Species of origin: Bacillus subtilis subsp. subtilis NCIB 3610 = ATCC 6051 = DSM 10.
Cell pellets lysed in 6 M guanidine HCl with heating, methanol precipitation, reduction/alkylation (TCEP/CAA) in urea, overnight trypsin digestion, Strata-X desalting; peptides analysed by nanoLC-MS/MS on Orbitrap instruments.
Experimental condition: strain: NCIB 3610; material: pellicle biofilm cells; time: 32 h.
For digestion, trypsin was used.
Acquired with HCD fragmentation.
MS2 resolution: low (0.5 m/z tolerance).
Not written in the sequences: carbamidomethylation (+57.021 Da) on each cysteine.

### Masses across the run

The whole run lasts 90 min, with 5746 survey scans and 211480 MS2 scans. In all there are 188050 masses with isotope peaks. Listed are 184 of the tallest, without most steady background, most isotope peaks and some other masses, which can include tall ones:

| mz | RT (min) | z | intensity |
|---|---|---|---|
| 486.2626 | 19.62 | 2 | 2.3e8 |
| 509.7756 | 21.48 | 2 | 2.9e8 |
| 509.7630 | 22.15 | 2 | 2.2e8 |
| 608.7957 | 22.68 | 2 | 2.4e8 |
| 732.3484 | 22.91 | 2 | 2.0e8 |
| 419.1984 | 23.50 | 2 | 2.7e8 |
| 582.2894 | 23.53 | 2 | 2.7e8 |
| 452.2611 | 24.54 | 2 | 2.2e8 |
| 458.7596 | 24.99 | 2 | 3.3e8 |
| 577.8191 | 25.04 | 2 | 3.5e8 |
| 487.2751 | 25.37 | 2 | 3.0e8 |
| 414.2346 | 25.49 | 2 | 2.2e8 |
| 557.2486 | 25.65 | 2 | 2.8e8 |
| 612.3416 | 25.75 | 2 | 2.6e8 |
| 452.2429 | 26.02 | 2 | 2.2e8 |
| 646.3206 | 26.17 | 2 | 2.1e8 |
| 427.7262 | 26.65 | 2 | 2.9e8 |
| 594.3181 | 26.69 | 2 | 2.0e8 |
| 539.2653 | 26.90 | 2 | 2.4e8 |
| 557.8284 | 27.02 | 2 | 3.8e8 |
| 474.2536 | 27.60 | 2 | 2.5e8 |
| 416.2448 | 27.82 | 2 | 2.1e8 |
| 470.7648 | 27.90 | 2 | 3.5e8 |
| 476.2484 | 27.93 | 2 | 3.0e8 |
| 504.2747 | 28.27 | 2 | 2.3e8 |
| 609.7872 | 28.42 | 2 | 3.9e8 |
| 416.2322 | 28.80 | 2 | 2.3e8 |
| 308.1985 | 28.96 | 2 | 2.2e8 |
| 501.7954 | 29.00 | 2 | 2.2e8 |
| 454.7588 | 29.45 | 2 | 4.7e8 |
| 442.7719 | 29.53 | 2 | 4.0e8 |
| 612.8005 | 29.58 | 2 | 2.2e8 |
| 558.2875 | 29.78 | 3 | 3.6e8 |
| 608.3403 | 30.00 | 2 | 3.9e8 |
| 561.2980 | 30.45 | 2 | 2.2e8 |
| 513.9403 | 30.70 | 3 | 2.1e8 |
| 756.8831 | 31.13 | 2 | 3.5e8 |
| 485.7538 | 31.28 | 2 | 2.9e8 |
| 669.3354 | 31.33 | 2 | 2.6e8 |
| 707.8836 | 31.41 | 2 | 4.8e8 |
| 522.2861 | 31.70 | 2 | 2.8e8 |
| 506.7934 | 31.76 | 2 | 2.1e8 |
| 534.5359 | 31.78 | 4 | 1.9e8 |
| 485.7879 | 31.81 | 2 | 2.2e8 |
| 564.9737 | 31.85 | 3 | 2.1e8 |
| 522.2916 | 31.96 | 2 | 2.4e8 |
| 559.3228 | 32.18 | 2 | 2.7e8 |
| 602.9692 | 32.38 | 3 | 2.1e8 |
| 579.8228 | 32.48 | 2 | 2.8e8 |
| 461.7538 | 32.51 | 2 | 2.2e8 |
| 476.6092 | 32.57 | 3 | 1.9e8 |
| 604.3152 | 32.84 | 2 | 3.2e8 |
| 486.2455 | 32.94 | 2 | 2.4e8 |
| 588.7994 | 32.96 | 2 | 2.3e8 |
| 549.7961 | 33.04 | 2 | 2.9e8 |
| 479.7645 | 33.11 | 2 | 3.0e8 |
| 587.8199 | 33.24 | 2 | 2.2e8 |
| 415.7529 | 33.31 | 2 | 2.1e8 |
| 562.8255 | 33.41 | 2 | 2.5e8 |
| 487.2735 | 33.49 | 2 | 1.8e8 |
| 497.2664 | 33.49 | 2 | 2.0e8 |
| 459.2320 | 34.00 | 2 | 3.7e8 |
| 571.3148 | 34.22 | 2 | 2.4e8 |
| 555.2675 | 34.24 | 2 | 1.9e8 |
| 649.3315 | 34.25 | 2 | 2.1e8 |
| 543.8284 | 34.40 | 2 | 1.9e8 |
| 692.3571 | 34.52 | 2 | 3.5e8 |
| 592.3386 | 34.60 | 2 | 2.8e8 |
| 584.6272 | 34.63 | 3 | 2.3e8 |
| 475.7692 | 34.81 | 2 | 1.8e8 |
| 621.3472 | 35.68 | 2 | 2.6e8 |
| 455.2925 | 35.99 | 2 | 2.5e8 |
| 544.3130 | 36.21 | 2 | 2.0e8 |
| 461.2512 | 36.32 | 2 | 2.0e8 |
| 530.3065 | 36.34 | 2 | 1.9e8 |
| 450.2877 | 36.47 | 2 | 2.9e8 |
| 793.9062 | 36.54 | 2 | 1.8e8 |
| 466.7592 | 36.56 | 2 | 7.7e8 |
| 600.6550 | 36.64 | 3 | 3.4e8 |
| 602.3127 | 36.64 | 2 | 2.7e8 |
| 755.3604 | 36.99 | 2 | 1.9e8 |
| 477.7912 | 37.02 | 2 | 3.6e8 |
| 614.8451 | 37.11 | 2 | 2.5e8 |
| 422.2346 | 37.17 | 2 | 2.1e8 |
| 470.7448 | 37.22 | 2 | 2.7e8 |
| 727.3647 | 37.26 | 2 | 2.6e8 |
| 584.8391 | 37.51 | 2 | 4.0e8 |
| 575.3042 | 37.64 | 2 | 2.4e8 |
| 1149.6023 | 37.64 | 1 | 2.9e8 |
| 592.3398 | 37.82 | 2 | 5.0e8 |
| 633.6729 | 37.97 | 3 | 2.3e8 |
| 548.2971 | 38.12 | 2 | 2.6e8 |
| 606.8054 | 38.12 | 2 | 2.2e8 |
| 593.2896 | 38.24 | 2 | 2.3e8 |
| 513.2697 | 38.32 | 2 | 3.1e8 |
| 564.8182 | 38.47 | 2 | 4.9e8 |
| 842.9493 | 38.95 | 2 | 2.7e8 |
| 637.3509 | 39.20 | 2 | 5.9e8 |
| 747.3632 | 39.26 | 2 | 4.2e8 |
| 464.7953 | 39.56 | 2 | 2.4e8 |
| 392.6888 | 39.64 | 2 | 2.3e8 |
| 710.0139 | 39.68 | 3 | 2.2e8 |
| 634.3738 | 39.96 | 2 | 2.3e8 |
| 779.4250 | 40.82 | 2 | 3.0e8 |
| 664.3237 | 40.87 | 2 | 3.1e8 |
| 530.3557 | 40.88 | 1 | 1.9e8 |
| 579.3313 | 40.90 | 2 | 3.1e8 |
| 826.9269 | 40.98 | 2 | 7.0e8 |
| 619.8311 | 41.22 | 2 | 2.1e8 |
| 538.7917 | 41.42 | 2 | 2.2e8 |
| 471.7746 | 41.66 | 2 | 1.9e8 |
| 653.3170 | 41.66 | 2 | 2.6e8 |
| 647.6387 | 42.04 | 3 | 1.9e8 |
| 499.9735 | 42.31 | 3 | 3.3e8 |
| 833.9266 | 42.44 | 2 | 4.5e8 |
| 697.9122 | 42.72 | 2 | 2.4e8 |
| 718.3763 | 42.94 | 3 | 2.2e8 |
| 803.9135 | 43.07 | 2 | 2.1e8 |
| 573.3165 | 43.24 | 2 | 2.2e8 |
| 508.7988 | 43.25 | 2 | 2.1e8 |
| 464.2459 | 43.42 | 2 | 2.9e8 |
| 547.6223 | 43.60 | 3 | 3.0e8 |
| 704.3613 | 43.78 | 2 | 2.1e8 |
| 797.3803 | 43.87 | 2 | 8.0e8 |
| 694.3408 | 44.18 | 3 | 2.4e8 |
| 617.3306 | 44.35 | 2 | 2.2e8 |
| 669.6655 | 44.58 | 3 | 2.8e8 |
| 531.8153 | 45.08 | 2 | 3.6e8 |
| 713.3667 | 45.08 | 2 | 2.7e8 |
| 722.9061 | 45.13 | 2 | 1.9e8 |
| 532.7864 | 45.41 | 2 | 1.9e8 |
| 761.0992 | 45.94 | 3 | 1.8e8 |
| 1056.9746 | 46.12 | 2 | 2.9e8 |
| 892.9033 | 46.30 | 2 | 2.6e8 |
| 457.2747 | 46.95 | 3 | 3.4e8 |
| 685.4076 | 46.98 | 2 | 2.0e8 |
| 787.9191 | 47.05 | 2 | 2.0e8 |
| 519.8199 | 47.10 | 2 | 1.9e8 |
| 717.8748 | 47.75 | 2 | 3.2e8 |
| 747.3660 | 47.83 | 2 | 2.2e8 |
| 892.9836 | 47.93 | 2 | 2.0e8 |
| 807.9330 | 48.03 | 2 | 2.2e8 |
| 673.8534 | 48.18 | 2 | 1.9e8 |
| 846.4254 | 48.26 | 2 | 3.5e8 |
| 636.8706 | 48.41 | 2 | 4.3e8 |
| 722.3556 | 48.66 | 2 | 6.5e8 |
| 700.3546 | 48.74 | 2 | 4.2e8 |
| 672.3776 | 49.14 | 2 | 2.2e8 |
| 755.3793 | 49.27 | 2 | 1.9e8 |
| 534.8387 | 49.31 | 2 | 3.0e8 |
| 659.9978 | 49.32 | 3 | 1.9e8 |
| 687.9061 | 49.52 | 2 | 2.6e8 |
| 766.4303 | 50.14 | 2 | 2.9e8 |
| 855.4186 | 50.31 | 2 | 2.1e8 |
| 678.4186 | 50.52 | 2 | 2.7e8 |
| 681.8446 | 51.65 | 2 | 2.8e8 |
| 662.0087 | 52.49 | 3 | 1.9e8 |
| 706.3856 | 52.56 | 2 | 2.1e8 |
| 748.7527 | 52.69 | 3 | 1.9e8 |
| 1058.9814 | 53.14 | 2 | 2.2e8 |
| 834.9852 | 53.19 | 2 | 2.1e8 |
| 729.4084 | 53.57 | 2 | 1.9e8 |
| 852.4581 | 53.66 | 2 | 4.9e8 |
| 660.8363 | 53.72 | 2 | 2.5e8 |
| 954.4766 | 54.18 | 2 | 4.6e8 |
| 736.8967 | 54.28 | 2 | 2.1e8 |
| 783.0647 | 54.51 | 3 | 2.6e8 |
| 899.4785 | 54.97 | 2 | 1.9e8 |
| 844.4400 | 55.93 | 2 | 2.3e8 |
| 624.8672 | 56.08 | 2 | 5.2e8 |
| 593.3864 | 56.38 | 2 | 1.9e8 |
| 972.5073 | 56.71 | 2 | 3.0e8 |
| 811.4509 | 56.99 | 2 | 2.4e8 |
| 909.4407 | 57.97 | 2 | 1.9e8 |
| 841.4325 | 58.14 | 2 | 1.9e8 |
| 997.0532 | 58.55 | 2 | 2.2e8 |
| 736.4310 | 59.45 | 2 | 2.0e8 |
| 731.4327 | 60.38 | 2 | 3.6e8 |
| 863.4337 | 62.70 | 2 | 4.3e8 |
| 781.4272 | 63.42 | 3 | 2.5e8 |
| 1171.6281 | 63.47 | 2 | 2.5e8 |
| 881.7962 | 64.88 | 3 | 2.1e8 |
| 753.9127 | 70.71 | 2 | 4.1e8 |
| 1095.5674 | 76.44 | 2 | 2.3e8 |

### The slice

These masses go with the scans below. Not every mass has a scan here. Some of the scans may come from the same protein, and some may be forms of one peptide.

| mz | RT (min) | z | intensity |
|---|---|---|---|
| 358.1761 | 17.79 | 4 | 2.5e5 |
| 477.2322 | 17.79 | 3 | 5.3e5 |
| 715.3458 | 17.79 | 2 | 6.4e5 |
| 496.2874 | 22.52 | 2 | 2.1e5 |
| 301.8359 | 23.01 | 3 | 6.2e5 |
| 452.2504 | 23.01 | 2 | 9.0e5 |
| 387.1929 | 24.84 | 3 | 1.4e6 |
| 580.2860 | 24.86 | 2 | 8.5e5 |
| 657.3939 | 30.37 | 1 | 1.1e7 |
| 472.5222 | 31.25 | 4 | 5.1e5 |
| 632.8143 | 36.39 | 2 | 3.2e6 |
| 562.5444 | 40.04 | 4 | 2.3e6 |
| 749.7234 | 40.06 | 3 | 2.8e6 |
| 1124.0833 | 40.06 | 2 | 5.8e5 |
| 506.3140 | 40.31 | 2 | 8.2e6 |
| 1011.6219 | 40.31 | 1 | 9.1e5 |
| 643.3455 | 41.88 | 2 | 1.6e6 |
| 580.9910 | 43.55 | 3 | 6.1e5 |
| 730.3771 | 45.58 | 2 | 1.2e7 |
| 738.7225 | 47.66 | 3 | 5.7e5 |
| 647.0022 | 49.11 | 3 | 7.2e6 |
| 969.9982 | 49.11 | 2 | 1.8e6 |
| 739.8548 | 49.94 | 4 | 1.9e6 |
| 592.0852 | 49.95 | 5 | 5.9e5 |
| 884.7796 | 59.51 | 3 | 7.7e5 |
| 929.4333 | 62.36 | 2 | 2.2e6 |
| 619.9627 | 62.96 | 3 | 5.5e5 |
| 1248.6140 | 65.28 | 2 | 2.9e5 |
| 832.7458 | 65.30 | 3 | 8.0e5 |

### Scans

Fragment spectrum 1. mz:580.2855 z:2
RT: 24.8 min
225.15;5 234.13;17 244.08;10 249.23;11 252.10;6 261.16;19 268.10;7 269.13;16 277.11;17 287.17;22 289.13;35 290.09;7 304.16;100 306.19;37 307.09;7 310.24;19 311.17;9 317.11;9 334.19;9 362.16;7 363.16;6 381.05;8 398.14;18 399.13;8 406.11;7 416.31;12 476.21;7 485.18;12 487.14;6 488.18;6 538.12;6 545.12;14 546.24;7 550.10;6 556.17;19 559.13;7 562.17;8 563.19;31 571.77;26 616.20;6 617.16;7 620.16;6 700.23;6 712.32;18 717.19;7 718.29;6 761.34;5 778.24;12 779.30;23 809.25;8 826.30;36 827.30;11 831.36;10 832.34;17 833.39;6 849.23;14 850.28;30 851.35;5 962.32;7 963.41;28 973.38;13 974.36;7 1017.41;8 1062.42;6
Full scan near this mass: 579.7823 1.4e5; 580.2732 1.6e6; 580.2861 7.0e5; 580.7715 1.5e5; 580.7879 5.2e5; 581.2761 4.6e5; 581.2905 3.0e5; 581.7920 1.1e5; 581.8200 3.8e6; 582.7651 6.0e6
Plausible peptides:
- WFNGVASHNK - 99%
From: Phospholipase YtpA (ytpA, O34705)
Matched peaks: a2 306.19; y8 826.30; y5 556.17; y2 261.16; y3 398.14; y7 712.32; y9 973.38; y4 485.18; y8 iso1 827.30; y2-NH3 244.08; b2-NH3 317.11; b2 334.19; y3-NH3 381.05; y8-NH3 809.25; y9 iso1 974.36; y5-H2O 538.12

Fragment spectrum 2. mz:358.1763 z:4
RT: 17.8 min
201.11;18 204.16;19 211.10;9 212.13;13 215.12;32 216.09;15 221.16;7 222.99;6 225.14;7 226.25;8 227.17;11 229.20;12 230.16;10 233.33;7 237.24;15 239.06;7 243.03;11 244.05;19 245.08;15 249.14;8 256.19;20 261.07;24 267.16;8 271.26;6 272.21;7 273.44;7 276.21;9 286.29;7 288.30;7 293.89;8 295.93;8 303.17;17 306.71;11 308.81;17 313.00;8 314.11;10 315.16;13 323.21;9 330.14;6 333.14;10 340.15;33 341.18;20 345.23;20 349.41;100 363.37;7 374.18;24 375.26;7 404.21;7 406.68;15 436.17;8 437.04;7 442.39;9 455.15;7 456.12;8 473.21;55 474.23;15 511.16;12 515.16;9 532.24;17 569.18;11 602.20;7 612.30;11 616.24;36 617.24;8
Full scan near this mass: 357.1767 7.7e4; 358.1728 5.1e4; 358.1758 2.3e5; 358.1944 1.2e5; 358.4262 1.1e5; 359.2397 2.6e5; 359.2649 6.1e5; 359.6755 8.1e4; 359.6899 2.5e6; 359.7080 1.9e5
Plausible peptides:
- SEHTYSLTHAQR - 90%
From: Plipastatin synthase subunit A (ppsA, P39845)
Matched peaks: y3 374.18; y2 303.17; y7^2+ 406.68; y4 511.16; y5 612.30; y6^2+ 363.37; y3 iso1 375.26; b4 455.15

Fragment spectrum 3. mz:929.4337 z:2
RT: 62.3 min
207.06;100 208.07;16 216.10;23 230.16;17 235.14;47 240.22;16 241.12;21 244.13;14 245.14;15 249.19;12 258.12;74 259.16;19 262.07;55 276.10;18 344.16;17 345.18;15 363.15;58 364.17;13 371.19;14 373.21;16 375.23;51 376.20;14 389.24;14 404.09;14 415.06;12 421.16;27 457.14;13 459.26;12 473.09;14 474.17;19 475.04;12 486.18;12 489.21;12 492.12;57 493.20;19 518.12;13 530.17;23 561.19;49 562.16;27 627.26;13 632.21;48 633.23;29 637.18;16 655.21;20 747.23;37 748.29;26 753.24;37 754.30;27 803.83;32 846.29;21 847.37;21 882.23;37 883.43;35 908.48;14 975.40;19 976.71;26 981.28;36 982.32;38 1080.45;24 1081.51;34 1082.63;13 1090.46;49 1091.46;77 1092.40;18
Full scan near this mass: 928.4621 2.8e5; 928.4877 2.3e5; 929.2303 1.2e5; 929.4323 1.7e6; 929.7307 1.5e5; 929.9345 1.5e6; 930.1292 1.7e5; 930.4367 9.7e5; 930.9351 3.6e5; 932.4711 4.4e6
Plausible peptides:
- SFQEYIDEVDAWIDK - 99%
From: Phospholipase YtpA (ytpA, O34705)
Matched peaks: a2 207.06; b3 363.15; b4 492.12; y2 262.07; y3 375.23; y9 1090.46; y4 561.19; y5 632.21; b2 235.14; y6 747.23; y7 846.29; b5 655.21; b4-H2O 474.17; b4 iso1 493.20; y8 975.40; b5-H2O 637.18; y2-NH3 245.14; y3 iso1 376.20; y2-H2O 244.13; b3 iso1 364.17; a5 627.26

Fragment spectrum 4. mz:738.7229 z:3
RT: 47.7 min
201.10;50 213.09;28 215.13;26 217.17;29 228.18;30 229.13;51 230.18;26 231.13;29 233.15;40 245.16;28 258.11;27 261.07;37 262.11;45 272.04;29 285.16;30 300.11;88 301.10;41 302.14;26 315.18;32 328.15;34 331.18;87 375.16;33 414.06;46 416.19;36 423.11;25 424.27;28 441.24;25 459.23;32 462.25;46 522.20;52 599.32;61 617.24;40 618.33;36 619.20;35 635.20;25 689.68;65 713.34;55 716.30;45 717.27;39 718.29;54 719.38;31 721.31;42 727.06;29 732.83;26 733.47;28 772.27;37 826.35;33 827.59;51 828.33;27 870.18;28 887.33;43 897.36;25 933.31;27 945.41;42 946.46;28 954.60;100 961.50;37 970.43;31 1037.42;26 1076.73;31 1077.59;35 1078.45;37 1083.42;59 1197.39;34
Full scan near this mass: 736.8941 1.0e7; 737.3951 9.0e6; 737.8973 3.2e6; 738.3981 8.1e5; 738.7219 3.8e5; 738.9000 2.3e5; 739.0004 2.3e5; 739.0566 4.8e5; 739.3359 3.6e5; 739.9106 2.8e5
Plausible peptides:
- FKGNIELDTLEGALNHSISR - 99%
From: Plipastatin synthase subunit A (ppsA, P39845)
Matched peaks: y9 954.60; y5 599.32; y10 1083.42; y6 713.34; y4 462.25; y2 262.11; y7 826.35; y3 375.16; b3-H2O 315.18; b8^2+ 459.23; y18^2+ 970.43; y2-NH3 245.16; y15^2+ 828.33; b2-H2O 258.11; precursor-H2O^3+ 732.83; y8 897.36

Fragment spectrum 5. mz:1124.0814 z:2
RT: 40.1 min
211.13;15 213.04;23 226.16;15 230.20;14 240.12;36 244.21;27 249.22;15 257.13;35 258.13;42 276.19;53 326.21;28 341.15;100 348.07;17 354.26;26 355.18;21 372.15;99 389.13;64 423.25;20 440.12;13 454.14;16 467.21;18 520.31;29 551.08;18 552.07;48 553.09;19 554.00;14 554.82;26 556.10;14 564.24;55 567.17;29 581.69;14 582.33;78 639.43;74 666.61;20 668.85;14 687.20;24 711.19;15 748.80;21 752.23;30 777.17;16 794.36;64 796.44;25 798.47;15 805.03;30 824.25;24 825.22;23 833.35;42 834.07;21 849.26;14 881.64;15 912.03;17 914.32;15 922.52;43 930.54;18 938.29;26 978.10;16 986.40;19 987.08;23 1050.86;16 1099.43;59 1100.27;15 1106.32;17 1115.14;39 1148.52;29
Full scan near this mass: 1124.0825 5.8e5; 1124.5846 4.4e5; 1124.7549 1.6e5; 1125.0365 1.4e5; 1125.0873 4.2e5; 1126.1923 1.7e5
Plausible peptides:
- KKDPLPDQPEPSYLSYIEK - 99%
From: Plipastatin synthase subunit A (ppsA, P39845)
Matched peaks: b3 372.15; b5 582.33; y5 639.43; b7 794.36; y3 389.13; y9 1099.43; b5-H2O 564.24; y2 276.19; y4 552.07; b8 922.52; y14^2+ 833.35; precursor-H2O^2+ 1115.14; b2-NH3 240.12; b2 257.13; y6 752.23; b14^2+ 805.03; b10 1148.52; b3-H2O 354.26; y4 iso1 553.09; y9 iso1 1100.27

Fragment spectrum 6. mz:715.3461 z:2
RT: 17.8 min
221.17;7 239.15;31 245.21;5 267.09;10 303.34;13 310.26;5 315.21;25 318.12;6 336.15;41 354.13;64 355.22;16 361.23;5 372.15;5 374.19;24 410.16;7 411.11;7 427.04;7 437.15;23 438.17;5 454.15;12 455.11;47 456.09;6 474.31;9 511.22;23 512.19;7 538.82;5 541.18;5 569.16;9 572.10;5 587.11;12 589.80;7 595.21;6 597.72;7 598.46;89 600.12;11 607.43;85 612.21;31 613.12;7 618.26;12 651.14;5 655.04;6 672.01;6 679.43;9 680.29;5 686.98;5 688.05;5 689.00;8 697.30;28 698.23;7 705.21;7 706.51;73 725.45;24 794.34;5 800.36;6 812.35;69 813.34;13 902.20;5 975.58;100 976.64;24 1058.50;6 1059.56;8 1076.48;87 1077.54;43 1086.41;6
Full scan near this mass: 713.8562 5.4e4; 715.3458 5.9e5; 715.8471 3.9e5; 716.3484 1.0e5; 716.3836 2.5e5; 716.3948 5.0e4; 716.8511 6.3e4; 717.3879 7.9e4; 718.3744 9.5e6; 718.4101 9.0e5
Same neutral mass as scan 2, in a different charge state and at about the same time. Shared peaks include that scan's b4, y2, y3, y4 and y5.
Plausible peptides:
- SEHTYSLTHAQR - 99%
From: Plipastatin synthase subunit A (ppsA, P39845)
Matched peaks: y8 975.58; y9 1076.48; y10^2+ 607.43; precursor-H2O^2+ 706.51; y7 812.35; b3 354.13; b4 455.11; y9 iso1 1077.54; b3-H2O 336.15; y5 612.21; y3 374.19; y6 725.45; y8 iso1 976.64; y4 511.22; b4-H2O 437.15; b3 iso1 355.22; y7 iso1 813.34; y2 303.34; b5 618.26; b5-H2O 600.12; y9-NH3 1059.56; a4 427.04; y5 iso1 613.12; y4 iso1 512.19; b6 705.21; b7-H2O 800.36; y11^2+ 672.01; b4 iso1 456.09; y9-H2O 1058.50; y5-NH3 595.21; y9^2+ 538.82; b4-H2O iso1 438.17; y7-H2O 794.34

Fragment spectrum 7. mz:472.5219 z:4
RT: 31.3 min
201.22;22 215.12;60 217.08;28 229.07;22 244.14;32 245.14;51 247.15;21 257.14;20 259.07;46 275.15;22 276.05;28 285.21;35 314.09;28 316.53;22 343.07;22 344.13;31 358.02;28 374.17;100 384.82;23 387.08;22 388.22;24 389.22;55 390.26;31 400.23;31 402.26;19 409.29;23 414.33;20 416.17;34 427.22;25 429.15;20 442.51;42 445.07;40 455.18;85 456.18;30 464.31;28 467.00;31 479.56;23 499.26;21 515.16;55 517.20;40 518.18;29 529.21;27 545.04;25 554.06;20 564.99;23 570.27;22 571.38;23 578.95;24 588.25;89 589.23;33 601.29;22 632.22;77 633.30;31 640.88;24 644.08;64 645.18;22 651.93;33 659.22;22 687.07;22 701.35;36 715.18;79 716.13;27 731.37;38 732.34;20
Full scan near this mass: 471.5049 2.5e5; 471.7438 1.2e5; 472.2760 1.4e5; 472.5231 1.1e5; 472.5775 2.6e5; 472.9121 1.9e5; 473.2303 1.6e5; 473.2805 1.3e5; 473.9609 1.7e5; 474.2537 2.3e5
Plausible peptides:
- LMEKVIDLDTQVLITR - 99%
From: Uncharacterized protein (P5633_21955, A0AC62A3N9)
Matched peaks: b3 374.17; y11^2+ or b11^2+ 644.08; y3 389.22; b2 245.14; y2 276.05; a2 217.08; b9^2+ 529.21; b5 or y5 601.29

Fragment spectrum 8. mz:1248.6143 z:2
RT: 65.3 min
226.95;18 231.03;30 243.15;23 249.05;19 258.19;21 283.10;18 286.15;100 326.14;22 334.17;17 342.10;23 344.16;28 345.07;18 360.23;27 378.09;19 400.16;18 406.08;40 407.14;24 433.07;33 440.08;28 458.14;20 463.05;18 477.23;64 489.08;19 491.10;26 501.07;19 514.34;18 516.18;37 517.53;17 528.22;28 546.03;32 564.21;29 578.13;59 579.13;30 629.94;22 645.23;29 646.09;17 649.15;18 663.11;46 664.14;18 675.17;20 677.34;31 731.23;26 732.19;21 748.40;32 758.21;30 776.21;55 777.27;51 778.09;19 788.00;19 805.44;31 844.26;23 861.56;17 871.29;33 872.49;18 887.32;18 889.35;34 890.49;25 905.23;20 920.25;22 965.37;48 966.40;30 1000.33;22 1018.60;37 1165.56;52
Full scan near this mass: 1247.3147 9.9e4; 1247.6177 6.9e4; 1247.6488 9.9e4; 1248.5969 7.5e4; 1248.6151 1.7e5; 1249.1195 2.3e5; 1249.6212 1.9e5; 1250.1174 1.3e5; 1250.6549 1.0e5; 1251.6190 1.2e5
Plausible peptides:
- VWFTELLEPDTSICNLTACVK - 99%
From: Plipastatin synthase subunit A (ppsA, P39845)
Matched peaks: b2 286.15; y4 477.23; y5 578.13; b6 776.21; y10 1165.56; y8 965.37; b5 663.11; y3 406.08; b8 1018.60; b4-H2O 516.18; b7 889.35; b3 433.07; b7-H2O 871.29; y7 805.44; b6-H2O 758.21; y5 iso1 579.13; y8 iso1 966.40; b5-H2O 645.23; b8-H2O 1000.33; a2 258.19; b5 iso1 664.14

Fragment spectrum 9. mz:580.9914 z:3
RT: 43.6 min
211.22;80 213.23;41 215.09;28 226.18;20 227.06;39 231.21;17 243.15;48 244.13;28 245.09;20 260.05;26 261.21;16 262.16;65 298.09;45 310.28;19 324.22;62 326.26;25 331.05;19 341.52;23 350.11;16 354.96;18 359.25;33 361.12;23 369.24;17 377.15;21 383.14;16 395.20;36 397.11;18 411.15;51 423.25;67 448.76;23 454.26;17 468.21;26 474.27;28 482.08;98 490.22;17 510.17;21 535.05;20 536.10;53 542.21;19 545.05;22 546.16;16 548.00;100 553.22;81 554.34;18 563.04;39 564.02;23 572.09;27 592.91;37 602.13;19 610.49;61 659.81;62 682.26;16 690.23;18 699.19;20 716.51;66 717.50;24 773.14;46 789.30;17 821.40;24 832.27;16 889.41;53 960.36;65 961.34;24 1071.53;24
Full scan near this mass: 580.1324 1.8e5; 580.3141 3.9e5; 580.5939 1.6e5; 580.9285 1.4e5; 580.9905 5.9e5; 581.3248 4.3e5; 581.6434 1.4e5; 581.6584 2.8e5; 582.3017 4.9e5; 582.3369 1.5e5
Plausible peptides:
- VPLLVMQAGDDKLVDK - 99%
From: Phospholipase YtpA (ytpA, O34705)
Matched peaks: y15^3+ 548.00; b4 423.25; y13^2+ 716.51; y9 960.36; y2 262.16; y12^2+ 659.81; y11^2+ 610.49; y8 889.41; y14^2+ 773.14; y6^2+ 359.25; y4 474.27; y15^2+ 821.40; y9 iso1 961.34; y10-NH3 1071.53; y3 361.12; y10^2+ 545.05; b3 310.28; y7 832.27

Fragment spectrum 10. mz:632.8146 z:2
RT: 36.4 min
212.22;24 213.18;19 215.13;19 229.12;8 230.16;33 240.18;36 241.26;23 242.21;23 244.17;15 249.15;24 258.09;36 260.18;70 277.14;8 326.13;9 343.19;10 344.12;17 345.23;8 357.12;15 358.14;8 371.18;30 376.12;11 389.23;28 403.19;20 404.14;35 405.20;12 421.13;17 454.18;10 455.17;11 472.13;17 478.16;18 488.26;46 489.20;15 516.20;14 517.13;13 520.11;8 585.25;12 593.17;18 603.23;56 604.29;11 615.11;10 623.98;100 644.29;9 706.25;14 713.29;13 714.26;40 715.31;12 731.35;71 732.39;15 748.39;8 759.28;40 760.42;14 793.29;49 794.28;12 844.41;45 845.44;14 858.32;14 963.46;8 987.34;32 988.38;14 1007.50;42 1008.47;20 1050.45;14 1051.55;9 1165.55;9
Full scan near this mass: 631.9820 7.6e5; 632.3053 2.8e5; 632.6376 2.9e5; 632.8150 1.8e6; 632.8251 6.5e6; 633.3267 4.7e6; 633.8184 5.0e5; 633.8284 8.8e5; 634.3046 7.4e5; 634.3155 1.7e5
Plausible peptides:
- VDSGLSIDMATR - 99%
From: Phospholipase YtpA (ytpA, O34705)
Matched peaks: precursor-H2O^2+ 623.98; y7 793.29; b2 215.13; y5 593.17; y4 478.16; b5 472.13; y10 1050.45; y6 706.25; y7 iso1 794.28; b5-H2O 454.18; y11 1165.55; y10 iso1 1051.55; y9 963.46

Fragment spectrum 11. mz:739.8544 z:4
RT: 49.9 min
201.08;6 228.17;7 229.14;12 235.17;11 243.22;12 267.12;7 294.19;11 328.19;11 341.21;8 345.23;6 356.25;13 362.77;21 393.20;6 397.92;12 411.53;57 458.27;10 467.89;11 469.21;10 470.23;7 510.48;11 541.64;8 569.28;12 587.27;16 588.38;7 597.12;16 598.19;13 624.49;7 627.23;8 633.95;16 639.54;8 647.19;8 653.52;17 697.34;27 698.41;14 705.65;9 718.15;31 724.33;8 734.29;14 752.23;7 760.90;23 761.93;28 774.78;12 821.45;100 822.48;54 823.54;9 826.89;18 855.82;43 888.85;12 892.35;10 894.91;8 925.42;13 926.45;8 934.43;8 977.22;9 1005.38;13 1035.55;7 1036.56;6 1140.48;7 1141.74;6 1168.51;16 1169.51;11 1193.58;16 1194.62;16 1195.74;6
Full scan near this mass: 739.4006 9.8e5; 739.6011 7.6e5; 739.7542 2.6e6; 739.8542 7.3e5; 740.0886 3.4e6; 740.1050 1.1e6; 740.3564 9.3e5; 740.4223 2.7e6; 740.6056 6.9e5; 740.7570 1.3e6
Plausible peptides:
- AYREWEGLYHEIFNEPEREDVFK - 90%
From: Phospholipase YtpA (ytpA, O34705)
Matched peaks: b20^3+ 855.82; b11^2+ 718.15; y12^2+ 761.93; y13^2+ 826.89; b10^2+ 653.52; b9 1168.51; y14^3+ 597.12; b8 1005.38; b12^2+ 774.78; y2 294.19; b9 iso1 1169.51; y8^2+ 510.48; b2 235.17; b7 892.35; y11^2+ 705.65; y14^2+ 894.91; a9 1140.48; y3 393.20

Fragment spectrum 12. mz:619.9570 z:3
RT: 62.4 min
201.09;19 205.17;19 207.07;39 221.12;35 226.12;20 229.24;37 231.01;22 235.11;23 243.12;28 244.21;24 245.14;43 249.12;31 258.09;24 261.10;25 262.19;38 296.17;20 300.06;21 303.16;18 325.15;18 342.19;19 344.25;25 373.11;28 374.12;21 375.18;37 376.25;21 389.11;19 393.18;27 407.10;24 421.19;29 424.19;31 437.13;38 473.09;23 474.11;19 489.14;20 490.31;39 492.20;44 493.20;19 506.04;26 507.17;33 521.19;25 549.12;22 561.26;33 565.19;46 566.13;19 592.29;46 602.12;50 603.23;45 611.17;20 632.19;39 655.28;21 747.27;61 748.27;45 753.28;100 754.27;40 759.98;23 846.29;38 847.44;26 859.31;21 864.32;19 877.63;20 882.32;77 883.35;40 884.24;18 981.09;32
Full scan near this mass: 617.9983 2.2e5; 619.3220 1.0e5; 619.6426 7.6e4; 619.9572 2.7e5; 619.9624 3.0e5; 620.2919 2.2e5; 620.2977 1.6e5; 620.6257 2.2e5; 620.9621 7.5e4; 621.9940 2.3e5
Same neutral mass as scan 3, at another charge and at about the same time. Shared peaks include that scan's b4, b5, y2, y3, y4, y5, y6 and y7.
Plausible peptides:
- SFQEYIDEVDAWIDK - 99%
From: Phospholipase YtpA (ytpA, O34705)
Matched peaks: y6 747.27; y10^2+ 602.12; b4 492.20; y5 632.19; a2 207.07; y2 262.19; y7 846.29; y3 375.18; y4 561.26; b8^2+ 507.17; y7^2+ 424.19; y7 iso1 847.44; b2 235.11; b5 655.28; b4 iso1 493.20

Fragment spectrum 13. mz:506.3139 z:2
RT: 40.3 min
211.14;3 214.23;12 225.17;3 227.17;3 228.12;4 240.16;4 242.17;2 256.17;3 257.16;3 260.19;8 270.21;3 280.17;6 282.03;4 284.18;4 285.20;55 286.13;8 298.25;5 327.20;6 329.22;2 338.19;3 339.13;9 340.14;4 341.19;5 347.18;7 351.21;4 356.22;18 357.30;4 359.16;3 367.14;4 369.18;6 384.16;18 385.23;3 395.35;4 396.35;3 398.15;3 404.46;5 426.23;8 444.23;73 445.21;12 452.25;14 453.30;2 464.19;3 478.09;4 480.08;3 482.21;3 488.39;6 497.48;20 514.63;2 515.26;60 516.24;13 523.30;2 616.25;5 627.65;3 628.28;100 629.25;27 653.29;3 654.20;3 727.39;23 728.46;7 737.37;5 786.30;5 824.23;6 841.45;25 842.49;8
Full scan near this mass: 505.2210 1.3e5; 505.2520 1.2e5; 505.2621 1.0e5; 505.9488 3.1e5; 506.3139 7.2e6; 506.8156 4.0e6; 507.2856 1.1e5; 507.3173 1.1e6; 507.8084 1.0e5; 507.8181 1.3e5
Plausible peptides:
- GLNVIAPSLK - 99%
From: Phospholipase YtpA (ytpA, O34705)
Matched peaks: y6 628.28; y4 444.23; y5 515.26; b3 285.20; y6 iso1 629.25; y8 841.45; y7 727.39; precursor-H2O^2+ 497.48; a4 356.22; b4 384.16; y5 iso1 516.24; y4 iso1 445.21; y2 260.19; y8 iso1 842.49; y4-H2O 426.23; y7 iso1 728.46; y3 347.18; b4-NH3 367.14; b4 iso1 385.23; y2-H2O 242.17

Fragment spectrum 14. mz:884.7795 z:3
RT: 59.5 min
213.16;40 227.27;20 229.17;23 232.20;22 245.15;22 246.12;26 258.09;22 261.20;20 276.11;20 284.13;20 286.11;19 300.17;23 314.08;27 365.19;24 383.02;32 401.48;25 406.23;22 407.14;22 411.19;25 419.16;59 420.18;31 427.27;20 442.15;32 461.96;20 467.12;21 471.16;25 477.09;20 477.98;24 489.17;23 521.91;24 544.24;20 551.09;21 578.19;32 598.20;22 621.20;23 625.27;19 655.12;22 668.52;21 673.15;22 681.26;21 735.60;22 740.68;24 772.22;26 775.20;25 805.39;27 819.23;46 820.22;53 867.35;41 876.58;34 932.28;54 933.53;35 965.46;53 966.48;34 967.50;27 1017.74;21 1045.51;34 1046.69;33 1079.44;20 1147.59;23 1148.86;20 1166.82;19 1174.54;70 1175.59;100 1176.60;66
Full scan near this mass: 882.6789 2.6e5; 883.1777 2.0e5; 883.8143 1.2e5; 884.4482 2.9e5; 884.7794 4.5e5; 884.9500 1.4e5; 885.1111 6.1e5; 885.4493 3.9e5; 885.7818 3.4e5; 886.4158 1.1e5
Against scan 8, this peptide measures about 156.10 Da heavier. Shared peaks include that scan's y3, y4, y5, y7 and y8. Shifted by that mass: that scan's b2 to 442.15 (b3 here), b5 to 819.23 (b6 here), b6 to 932.28 (b7 here), b7 to 1045.51 (b8 here), b8 to 1174.54 (b9 here).
Plausible peptides:
- RVWFTELLEPDTSICNLTACVK - 99%
From: Plipastatin synthase subunit A (ppsA, P39845)
Matched peaks: b9 1174.54; b7 932.28; y8 965.46; b6 819.23; y8 iso1 966.48; b8 1045.51; y5 578.19; b3 442.15; y7 805.39; y2 246.12; y3 406.23; b18-H2O^2+ 1079.44; y4 477.09

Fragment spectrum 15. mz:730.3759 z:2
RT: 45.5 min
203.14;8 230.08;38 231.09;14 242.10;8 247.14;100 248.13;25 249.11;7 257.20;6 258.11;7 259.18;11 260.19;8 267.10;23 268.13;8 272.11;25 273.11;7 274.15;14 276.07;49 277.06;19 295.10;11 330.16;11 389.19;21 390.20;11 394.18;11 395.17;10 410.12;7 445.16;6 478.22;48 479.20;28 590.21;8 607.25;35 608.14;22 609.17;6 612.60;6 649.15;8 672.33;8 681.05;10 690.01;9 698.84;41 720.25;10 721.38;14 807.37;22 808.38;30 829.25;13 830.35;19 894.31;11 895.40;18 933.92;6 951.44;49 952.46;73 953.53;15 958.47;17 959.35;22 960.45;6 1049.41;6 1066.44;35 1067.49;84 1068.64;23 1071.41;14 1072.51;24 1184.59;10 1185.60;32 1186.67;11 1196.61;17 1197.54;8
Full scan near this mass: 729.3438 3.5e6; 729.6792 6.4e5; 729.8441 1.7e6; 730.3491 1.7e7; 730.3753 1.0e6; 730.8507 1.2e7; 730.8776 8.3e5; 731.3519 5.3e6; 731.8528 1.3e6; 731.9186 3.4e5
Plausible peptides:
- FQLLEGEELEPR - 90%
From: Plipastatin synthase subunit A (ppsA, P39845)
Matched peaks: b2 276.07; y2 272.11; b3 389.19; y8 958.47; precursor-H2O^2+ 721.38; y9 1071.41; y7 829.25; b2-NH3 259.18; y10 1184.59; b2-H2O 258.11

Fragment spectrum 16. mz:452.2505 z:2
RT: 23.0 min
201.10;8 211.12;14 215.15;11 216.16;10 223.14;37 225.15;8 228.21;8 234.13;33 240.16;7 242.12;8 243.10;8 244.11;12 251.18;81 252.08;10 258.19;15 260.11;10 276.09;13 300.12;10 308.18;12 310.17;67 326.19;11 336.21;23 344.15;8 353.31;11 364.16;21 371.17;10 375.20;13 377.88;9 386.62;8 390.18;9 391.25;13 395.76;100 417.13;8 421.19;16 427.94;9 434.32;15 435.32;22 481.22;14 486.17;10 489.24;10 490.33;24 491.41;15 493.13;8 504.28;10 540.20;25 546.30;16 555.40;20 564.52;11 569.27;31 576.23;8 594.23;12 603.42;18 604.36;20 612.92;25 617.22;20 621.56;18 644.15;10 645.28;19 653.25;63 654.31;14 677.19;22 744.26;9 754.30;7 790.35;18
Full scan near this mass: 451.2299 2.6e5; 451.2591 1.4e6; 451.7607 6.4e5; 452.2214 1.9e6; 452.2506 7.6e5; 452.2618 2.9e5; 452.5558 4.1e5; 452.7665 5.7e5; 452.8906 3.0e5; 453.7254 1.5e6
Plausible peptides:
- LHLTEYK - 95%
From: Plipastatin synthase subunit A (ppsA, P39845)
Matched peaks: y6^2+ 395.76; b2 251.18; y2 310.17; y5 653.25; a2 223.14; y4 540.20; a3 336.21; b3 364.16; y6 790.35; y3-H2O 421.19; y5 iso1 654.31; b5 594.23; b5-H2O 576.23; y6-H2O^2+ 386.62

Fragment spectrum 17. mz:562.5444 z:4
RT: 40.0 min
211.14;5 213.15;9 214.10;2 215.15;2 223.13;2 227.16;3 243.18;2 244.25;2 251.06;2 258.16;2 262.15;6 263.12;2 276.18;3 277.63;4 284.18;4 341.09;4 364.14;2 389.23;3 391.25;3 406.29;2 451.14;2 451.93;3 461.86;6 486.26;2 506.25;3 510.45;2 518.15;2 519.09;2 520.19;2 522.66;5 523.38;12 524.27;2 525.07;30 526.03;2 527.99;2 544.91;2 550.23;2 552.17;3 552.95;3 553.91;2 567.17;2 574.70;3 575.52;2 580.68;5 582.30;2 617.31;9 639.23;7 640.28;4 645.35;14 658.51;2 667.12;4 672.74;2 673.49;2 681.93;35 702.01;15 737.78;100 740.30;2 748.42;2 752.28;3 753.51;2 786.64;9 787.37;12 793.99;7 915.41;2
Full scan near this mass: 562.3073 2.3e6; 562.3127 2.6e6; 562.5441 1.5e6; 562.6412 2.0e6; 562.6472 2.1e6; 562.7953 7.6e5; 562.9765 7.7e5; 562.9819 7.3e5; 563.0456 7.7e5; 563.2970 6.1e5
The same neutral mass as scan 5, in a different charge state and at about the same time. Shared peaks include scan 5's b5, y2, y3, y4, y5 and y6.
Plausible peptides:
- KKDPLPDQPEPSYLSYIEK - 90%
From: Plipastatin synthase subunit A (ppsA, P39845)
Matched peaks: y5 639.23; y5 iso1 640.28; y4 552.17; y6 752.28; y3 389.23; y2 276.18; b10^2+ 574.70; b5 582.30; b13^2+ 748.42

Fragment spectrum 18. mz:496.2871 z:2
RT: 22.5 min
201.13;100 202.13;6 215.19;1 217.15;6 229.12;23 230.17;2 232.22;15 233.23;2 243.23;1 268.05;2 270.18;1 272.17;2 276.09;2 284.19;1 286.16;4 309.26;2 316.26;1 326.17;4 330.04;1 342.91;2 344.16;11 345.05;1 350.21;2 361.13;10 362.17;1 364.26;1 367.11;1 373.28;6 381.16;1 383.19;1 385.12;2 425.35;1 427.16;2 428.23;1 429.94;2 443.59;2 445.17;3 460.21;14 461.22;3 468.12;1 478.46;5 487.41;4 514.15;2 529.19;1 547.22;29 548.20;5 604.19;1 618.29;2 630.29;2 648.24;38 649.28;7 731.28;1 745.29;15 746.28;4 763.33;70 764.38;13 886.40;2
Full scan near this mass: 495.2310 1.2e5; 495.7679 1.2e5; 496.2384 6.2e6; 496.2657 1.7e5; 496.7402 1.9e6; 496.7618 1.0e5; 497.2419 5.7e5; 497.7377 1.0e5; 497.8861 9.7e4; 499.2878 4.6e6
Plausible peptides: unassigned

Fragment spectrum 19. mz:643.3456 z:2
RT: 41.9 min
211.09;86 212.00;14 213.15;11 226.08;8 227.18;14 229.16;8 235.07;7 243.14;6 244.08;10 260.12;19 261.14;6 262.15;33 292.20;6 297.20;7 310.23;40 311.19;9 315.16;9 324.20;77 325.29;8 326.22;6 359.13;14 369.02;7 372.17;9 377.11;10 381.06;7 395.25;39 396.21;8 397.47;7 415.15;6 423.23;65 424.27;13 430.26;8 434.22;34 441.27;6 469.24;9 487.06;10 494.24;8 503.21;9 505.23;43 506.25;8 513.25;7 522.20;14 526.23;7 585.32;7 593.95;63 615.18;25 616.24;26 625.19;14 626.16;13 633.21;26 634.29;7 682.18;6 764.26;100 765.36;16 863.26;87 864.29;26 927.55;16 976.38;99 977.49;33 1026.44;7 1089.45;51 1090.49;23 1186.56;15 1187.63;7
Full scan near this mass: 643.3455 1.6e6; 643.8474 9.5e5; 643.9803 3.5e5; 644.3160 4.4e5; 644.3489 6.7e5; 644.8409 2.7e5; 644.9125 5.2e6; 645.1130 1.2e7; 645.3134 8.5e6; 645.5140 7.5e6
Against scan 9, this peptide measures about 455.28 Da lighter. Recurring here: that scan's b3, b4 and y2. Moved by the same mass, divided by the ion's charge: that scan's y7 to 377.11 (y3 here), y8 to 434.22 (y4 here), y9 to 505.23 (y5 here), y15^2+ to 593.95 (y11^2+ here).
Plausible peptides:
- VPLLVMQAGDDK - 99%
From: Phospholipase YtpA (ytpA, O34705)
Matched peaks: y7 764.26; y9 976.38; y8 863.26; b4 423.23; y11^2+ 593.95; y10 1089.45; y5 505.23; b3 310.23; a4 395.25; y4 434.22; y2 262.15; y9 iso1 977.49; y8 iso1 864.29; y6-NH3 616.24; y6 633.21; y6-H2O 615.18; y10 iso1 1090.49; y7 iso1 765.36; y11 1186.56; y3-H2O 359.13; b5 522.20; b4 iso1 424.27; y3 377.11; y2-H2O 244.08; y5-H2O 487.06; a5 494.24; y5 iso1 506.25; y11 iso1 1187.63; b3-H2O 292.20

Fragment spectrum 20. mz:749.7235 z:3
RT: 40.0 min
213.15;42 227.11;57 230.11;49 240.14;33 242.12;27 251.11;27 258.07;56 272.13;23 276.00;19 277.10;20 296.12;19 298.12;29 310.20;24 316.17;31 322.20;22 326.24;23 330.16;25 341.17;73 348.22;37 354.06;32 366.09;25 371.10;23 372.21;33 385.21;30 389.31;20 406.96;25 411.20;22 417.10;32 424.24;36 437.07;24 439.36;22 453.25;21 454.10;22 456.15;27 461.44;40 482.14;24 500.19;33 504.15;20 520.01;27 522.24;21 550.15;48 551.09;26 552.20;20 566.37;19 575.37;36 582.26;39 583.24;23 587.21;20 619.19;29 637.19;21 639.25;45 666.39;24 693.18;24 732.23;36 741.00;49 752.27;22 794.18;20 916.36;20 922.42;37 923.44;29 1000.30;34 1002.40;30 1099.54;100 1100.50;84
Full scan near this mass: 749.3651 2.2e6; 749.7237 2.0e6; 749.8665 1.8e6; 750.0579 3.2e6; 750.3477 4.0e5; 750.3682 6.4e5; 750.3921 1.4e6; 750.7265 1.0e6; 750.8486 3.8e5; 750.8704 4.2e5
The same neutral mass as scan 17, in a different charge state and at about the same time. The peaks in common include scan 17's b5, y2, y3, y4, y5 and y6.
Plausible peptides:
- KKDPLPDQPEPSYLSYIEK - 99%
From: Plipastatin synthase subunit A (ppsA, P39845)
Matched peaks: y9 1099.54; y9 iso1 1100.50; y9^2+ 550.15; y5 639.25; b5 582.26; b8 922.42; b2-NH3 240.14; b3 372.21; y8 1002.40; y6 752.27; y3 389.31; y4 552.20; y2 276.00

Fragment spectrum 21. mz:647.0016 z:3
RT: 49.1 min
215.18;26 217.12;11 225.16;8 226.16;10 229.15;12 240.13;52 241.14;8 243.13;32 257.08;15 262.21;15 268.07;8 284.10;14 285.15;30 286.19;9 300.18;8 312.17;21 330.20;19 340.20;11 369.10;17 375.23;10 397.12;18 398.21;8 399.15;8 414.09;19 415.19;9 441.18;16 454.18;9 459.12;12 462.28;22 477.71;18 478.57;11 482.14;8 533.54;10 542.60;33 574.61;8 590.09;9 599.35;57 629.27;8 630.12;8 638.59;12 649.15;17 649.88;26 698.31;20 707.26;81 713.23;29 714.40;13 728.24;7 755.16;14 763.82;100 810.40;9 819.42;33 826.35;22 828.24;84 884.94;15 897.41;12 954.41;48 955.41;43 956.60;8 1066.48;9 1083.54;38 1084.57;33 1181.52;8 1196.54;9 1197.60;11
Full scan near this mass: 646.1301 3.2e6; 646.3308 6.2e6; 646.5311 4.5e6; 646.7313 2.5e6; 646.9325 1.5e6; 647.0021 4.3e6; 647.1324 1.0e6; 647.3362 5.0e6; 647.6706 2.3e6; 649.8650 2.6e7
Against scan 4, the neutral mass is about 275.16 Da lighter. Recurring here: scan 4's y4, y5, y6, y7, y8, y9, y10 and y15^2+.
Plausible peptides:
- GNIELDTLEGALNHSISR - 99%
From: Plipastatin synthase subunit A (ppsA, P39845)
Matched peaks: y14^2+ 763.82; y15^2+ 828.24; y13^2+ 707.26; y5 599.35; y9 954.41; y10 1083.54; y10^2+ 542.60; y10 iso1 1084.57; b3 285.15; y6 713.23; y4 462.28; y7 826.35; b4 414.09; y9^2+ 477.71; b4-NH3 397.12; y12^2+ 649.15; y16^2+ 884.94; y2 262.21; a3 257.08; y6 iso1 714.40; y8 897.41; y3 375.23; y11 1196.54; b3-NH3 268.07; y5^2+ 300.18

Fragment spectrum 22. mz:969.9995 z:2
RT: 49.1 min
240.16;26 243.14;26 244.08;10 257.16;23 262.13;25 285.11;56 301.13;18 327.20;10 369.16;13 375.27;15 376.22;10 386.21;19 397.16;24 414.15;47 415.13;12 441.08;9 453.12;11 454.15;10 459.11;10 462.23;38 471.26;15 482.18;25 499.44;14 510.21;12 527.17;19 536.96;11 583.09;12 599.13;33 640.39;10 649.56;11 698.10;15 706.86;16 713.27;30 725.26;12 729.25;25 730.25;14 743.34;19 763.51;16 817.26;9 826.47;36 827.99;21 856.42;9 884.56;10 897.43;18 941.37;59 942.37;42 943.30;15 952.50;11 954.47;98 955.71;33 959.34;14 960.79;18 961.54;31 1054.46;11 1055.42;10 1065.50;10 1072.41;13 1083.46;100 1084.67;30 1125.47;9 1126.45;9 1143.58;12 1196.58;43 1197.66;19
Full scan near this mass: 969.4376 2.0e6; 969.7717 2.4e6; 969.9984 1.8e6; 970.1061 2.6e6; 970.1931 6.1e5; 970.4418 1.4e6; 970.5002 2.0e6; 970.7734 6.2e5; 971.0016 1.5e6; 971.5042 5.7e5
The same neutral mass as scan 21, in a different charge state and at about the same time. Recurring here: scan 21's y8, y9, y10, y11, y13^2+, y14^2+, y15^2+ and y16^2+.
Plausible peptides:
- GNIELDTLEGALNHSISR - 99%
From: Plipastatin synthase subunit A (ppsA, P39845)
Matched peaks: y10 1083.46; y9 954.47; y17^2+ 941.37; b3 285.11; b4 414.15; y11 1196.58; y4 462.23; y7 826.47; y5 or y11^2+ 599.13; y6 713.27; y2 262.13; b4-NH3 397.16; a3 257.16; y15^2+ 827.99; y11 iso1 1197.66; b5 527.17; a4 386.21; b7 743.34; y8 897.43; y14^2+ 763.51; y13^2+ 706.86; y3 375.27; b4 iso1 415.13; b7-H2O 725.26; b5-NH3 510.21; y16^2+ 884.56; y10-H2O 1065.50; b8 856.42

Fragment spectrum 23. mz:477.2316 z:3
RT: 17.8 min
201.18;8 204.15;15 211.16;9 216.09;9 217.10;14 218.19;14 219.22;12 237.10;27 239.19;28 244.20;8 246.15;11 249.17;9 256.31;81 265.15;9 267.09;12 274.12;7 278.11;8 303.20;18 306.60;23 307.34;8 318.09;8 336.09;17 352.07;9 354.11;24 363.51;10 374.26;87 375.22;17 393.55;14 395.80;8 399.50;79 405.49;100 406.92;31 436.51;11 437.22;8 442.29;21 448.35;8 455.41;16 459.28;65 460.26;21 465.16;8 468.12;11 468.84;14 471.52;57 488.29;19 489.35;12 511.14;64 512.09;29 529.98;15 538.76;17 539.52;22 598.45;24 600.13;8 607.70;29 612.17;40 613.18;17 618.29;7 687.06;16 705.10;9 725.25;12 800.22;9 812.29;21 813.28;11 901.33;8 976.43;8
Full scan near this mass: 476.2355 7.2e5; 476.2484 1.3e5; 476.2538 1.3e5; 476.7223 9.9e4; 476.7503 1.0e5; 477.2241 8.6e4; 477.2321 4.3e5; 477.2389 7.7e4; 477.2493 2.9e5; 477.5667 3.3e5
Same neutral mass as scan 2, at another charge and at about the same time. Recurring here: that scan's y2, y3, y4, y5, y6^2+ and y7^2+.
Plausible peptides:
- SEHTYSLTHAQR - 99%
From: Plipastatin synthase subunit A (ppsA, P39845)
Matched peaks: y10^3+ 405.49; y3 374.26; y4^2+ 256.31; y4 511.14; precursor-H2O^3+ 471.52; y5 612.17; y7^2+ 406.92; y4 iso1 512.09; b3 354.11; y7 812.29; y8^2+ 488.29; y2 303.20; b3-H2O 336.09; y5 iso1 613.18; y3 iso1 375.22; y9^2+ 538.76; b2 217.10; y6 725.25; y7 iso1 813.28; y6^2+ 363.51; b6 705.10; b5-H2O 600.13; b5 618.29

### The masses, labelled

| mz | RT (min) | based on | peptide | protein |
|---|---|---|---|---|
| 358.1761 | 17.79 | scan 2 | SEHTYSLTHAQR | ppsA |
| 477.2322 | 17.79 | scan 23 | SEHTYSLTHAQR | ppsA |
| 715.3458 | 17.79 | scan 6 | SEHTYSLTHAQR | ppsA |
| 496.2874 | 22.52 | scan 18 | unassigned | - |
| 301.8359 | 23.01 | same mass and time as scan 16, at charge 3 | LHLTEYK | ppsA |
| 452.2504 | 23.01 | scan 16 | LHLTEYK | ppsA |
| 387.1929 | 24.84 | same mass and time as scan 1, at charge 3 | WFNGVASHNK | ytpA |
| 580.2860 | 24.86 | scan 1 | WFNGVASHNK | ytpA |
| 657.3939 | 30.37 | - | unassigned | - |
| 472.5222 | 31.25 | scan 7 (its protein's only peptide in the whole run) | LMEKVIDLDTQVLITR | Uncharacterized protein (A0AC62A3N9) (rests on one peptide) |
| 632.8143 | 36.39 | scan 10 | VDSGLSIDMATR | ytpA |
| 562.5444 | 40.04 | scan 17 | KKDPLPDQPEPSYLSYIEK | ppsA |
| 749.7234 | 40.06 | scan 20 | KKDPLPDQPEPSYLSYIEK | ppsA |
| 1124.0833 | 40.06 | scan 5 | KKDPLPDQPEPSYLSYIEK | ppsA |
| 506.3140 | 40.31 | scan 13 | GLNVIAPSLK | ytpA |
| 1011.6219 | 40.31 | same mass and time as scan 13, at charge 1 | GLNVIAPSLK | ytpA |
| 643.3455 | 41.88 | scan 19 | VPLLVMQAGDDK | ytpA |
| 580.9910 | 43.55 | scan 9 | VPLLVMQAGDDKLVDK | ytpA |
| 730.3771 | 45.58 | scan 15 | FQLLEGEELEPR | ppsA |
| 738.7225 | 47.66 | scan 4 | FKGNIELDTLEGALNHSISR | ppsA |
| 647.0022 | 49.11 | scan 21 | GNIELDTLEGALNHSISR | ppsA |
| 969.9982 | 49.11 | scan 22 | GNIELDTLEGALNHSISR | ppsA |
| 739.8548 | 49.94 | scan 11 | AYREWEGLYHEIFNEPEREDVFK | ytpA |
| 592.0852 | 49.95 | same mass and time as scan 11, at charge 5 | AYREWEGLYHEIFNEPEREDVFK | ytpA |
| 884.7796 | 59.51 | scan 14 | RVWFTELLEPDTSICNLTACVK | ppsA |
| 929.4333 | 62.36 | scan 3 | SFQEYIDEVDAWIDK | ytpA |
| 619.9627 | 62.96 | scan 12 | SFQEYIDEVDAWIDK | ytpA |
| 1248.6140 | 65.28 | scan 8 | VWFTELLEPDTSICNLTACVK | ppsA |
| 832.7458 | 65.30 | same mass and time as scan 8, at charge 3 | VWFTELLEPDTSICNLTACVK | ppsA |

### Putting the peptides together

- Scans 1, 3, 9, 10, 11, 12, 13 and 19: 7 peptides of Phospholipase YtpA (ytpA, O34705). These scans cover residues 60-74, 132-153, 196-211 and 217-249 of its 259 residues.
- Scans 2, 4, 5, 6, 8, 14, 15, 16, 17, 20, 21, 22 and 23: 8 peptides of Plipastatin synthase subunit A (ppsA, P39845). These scans cover residues 2-55, 61-79 and 160-178 of its 2561 residues.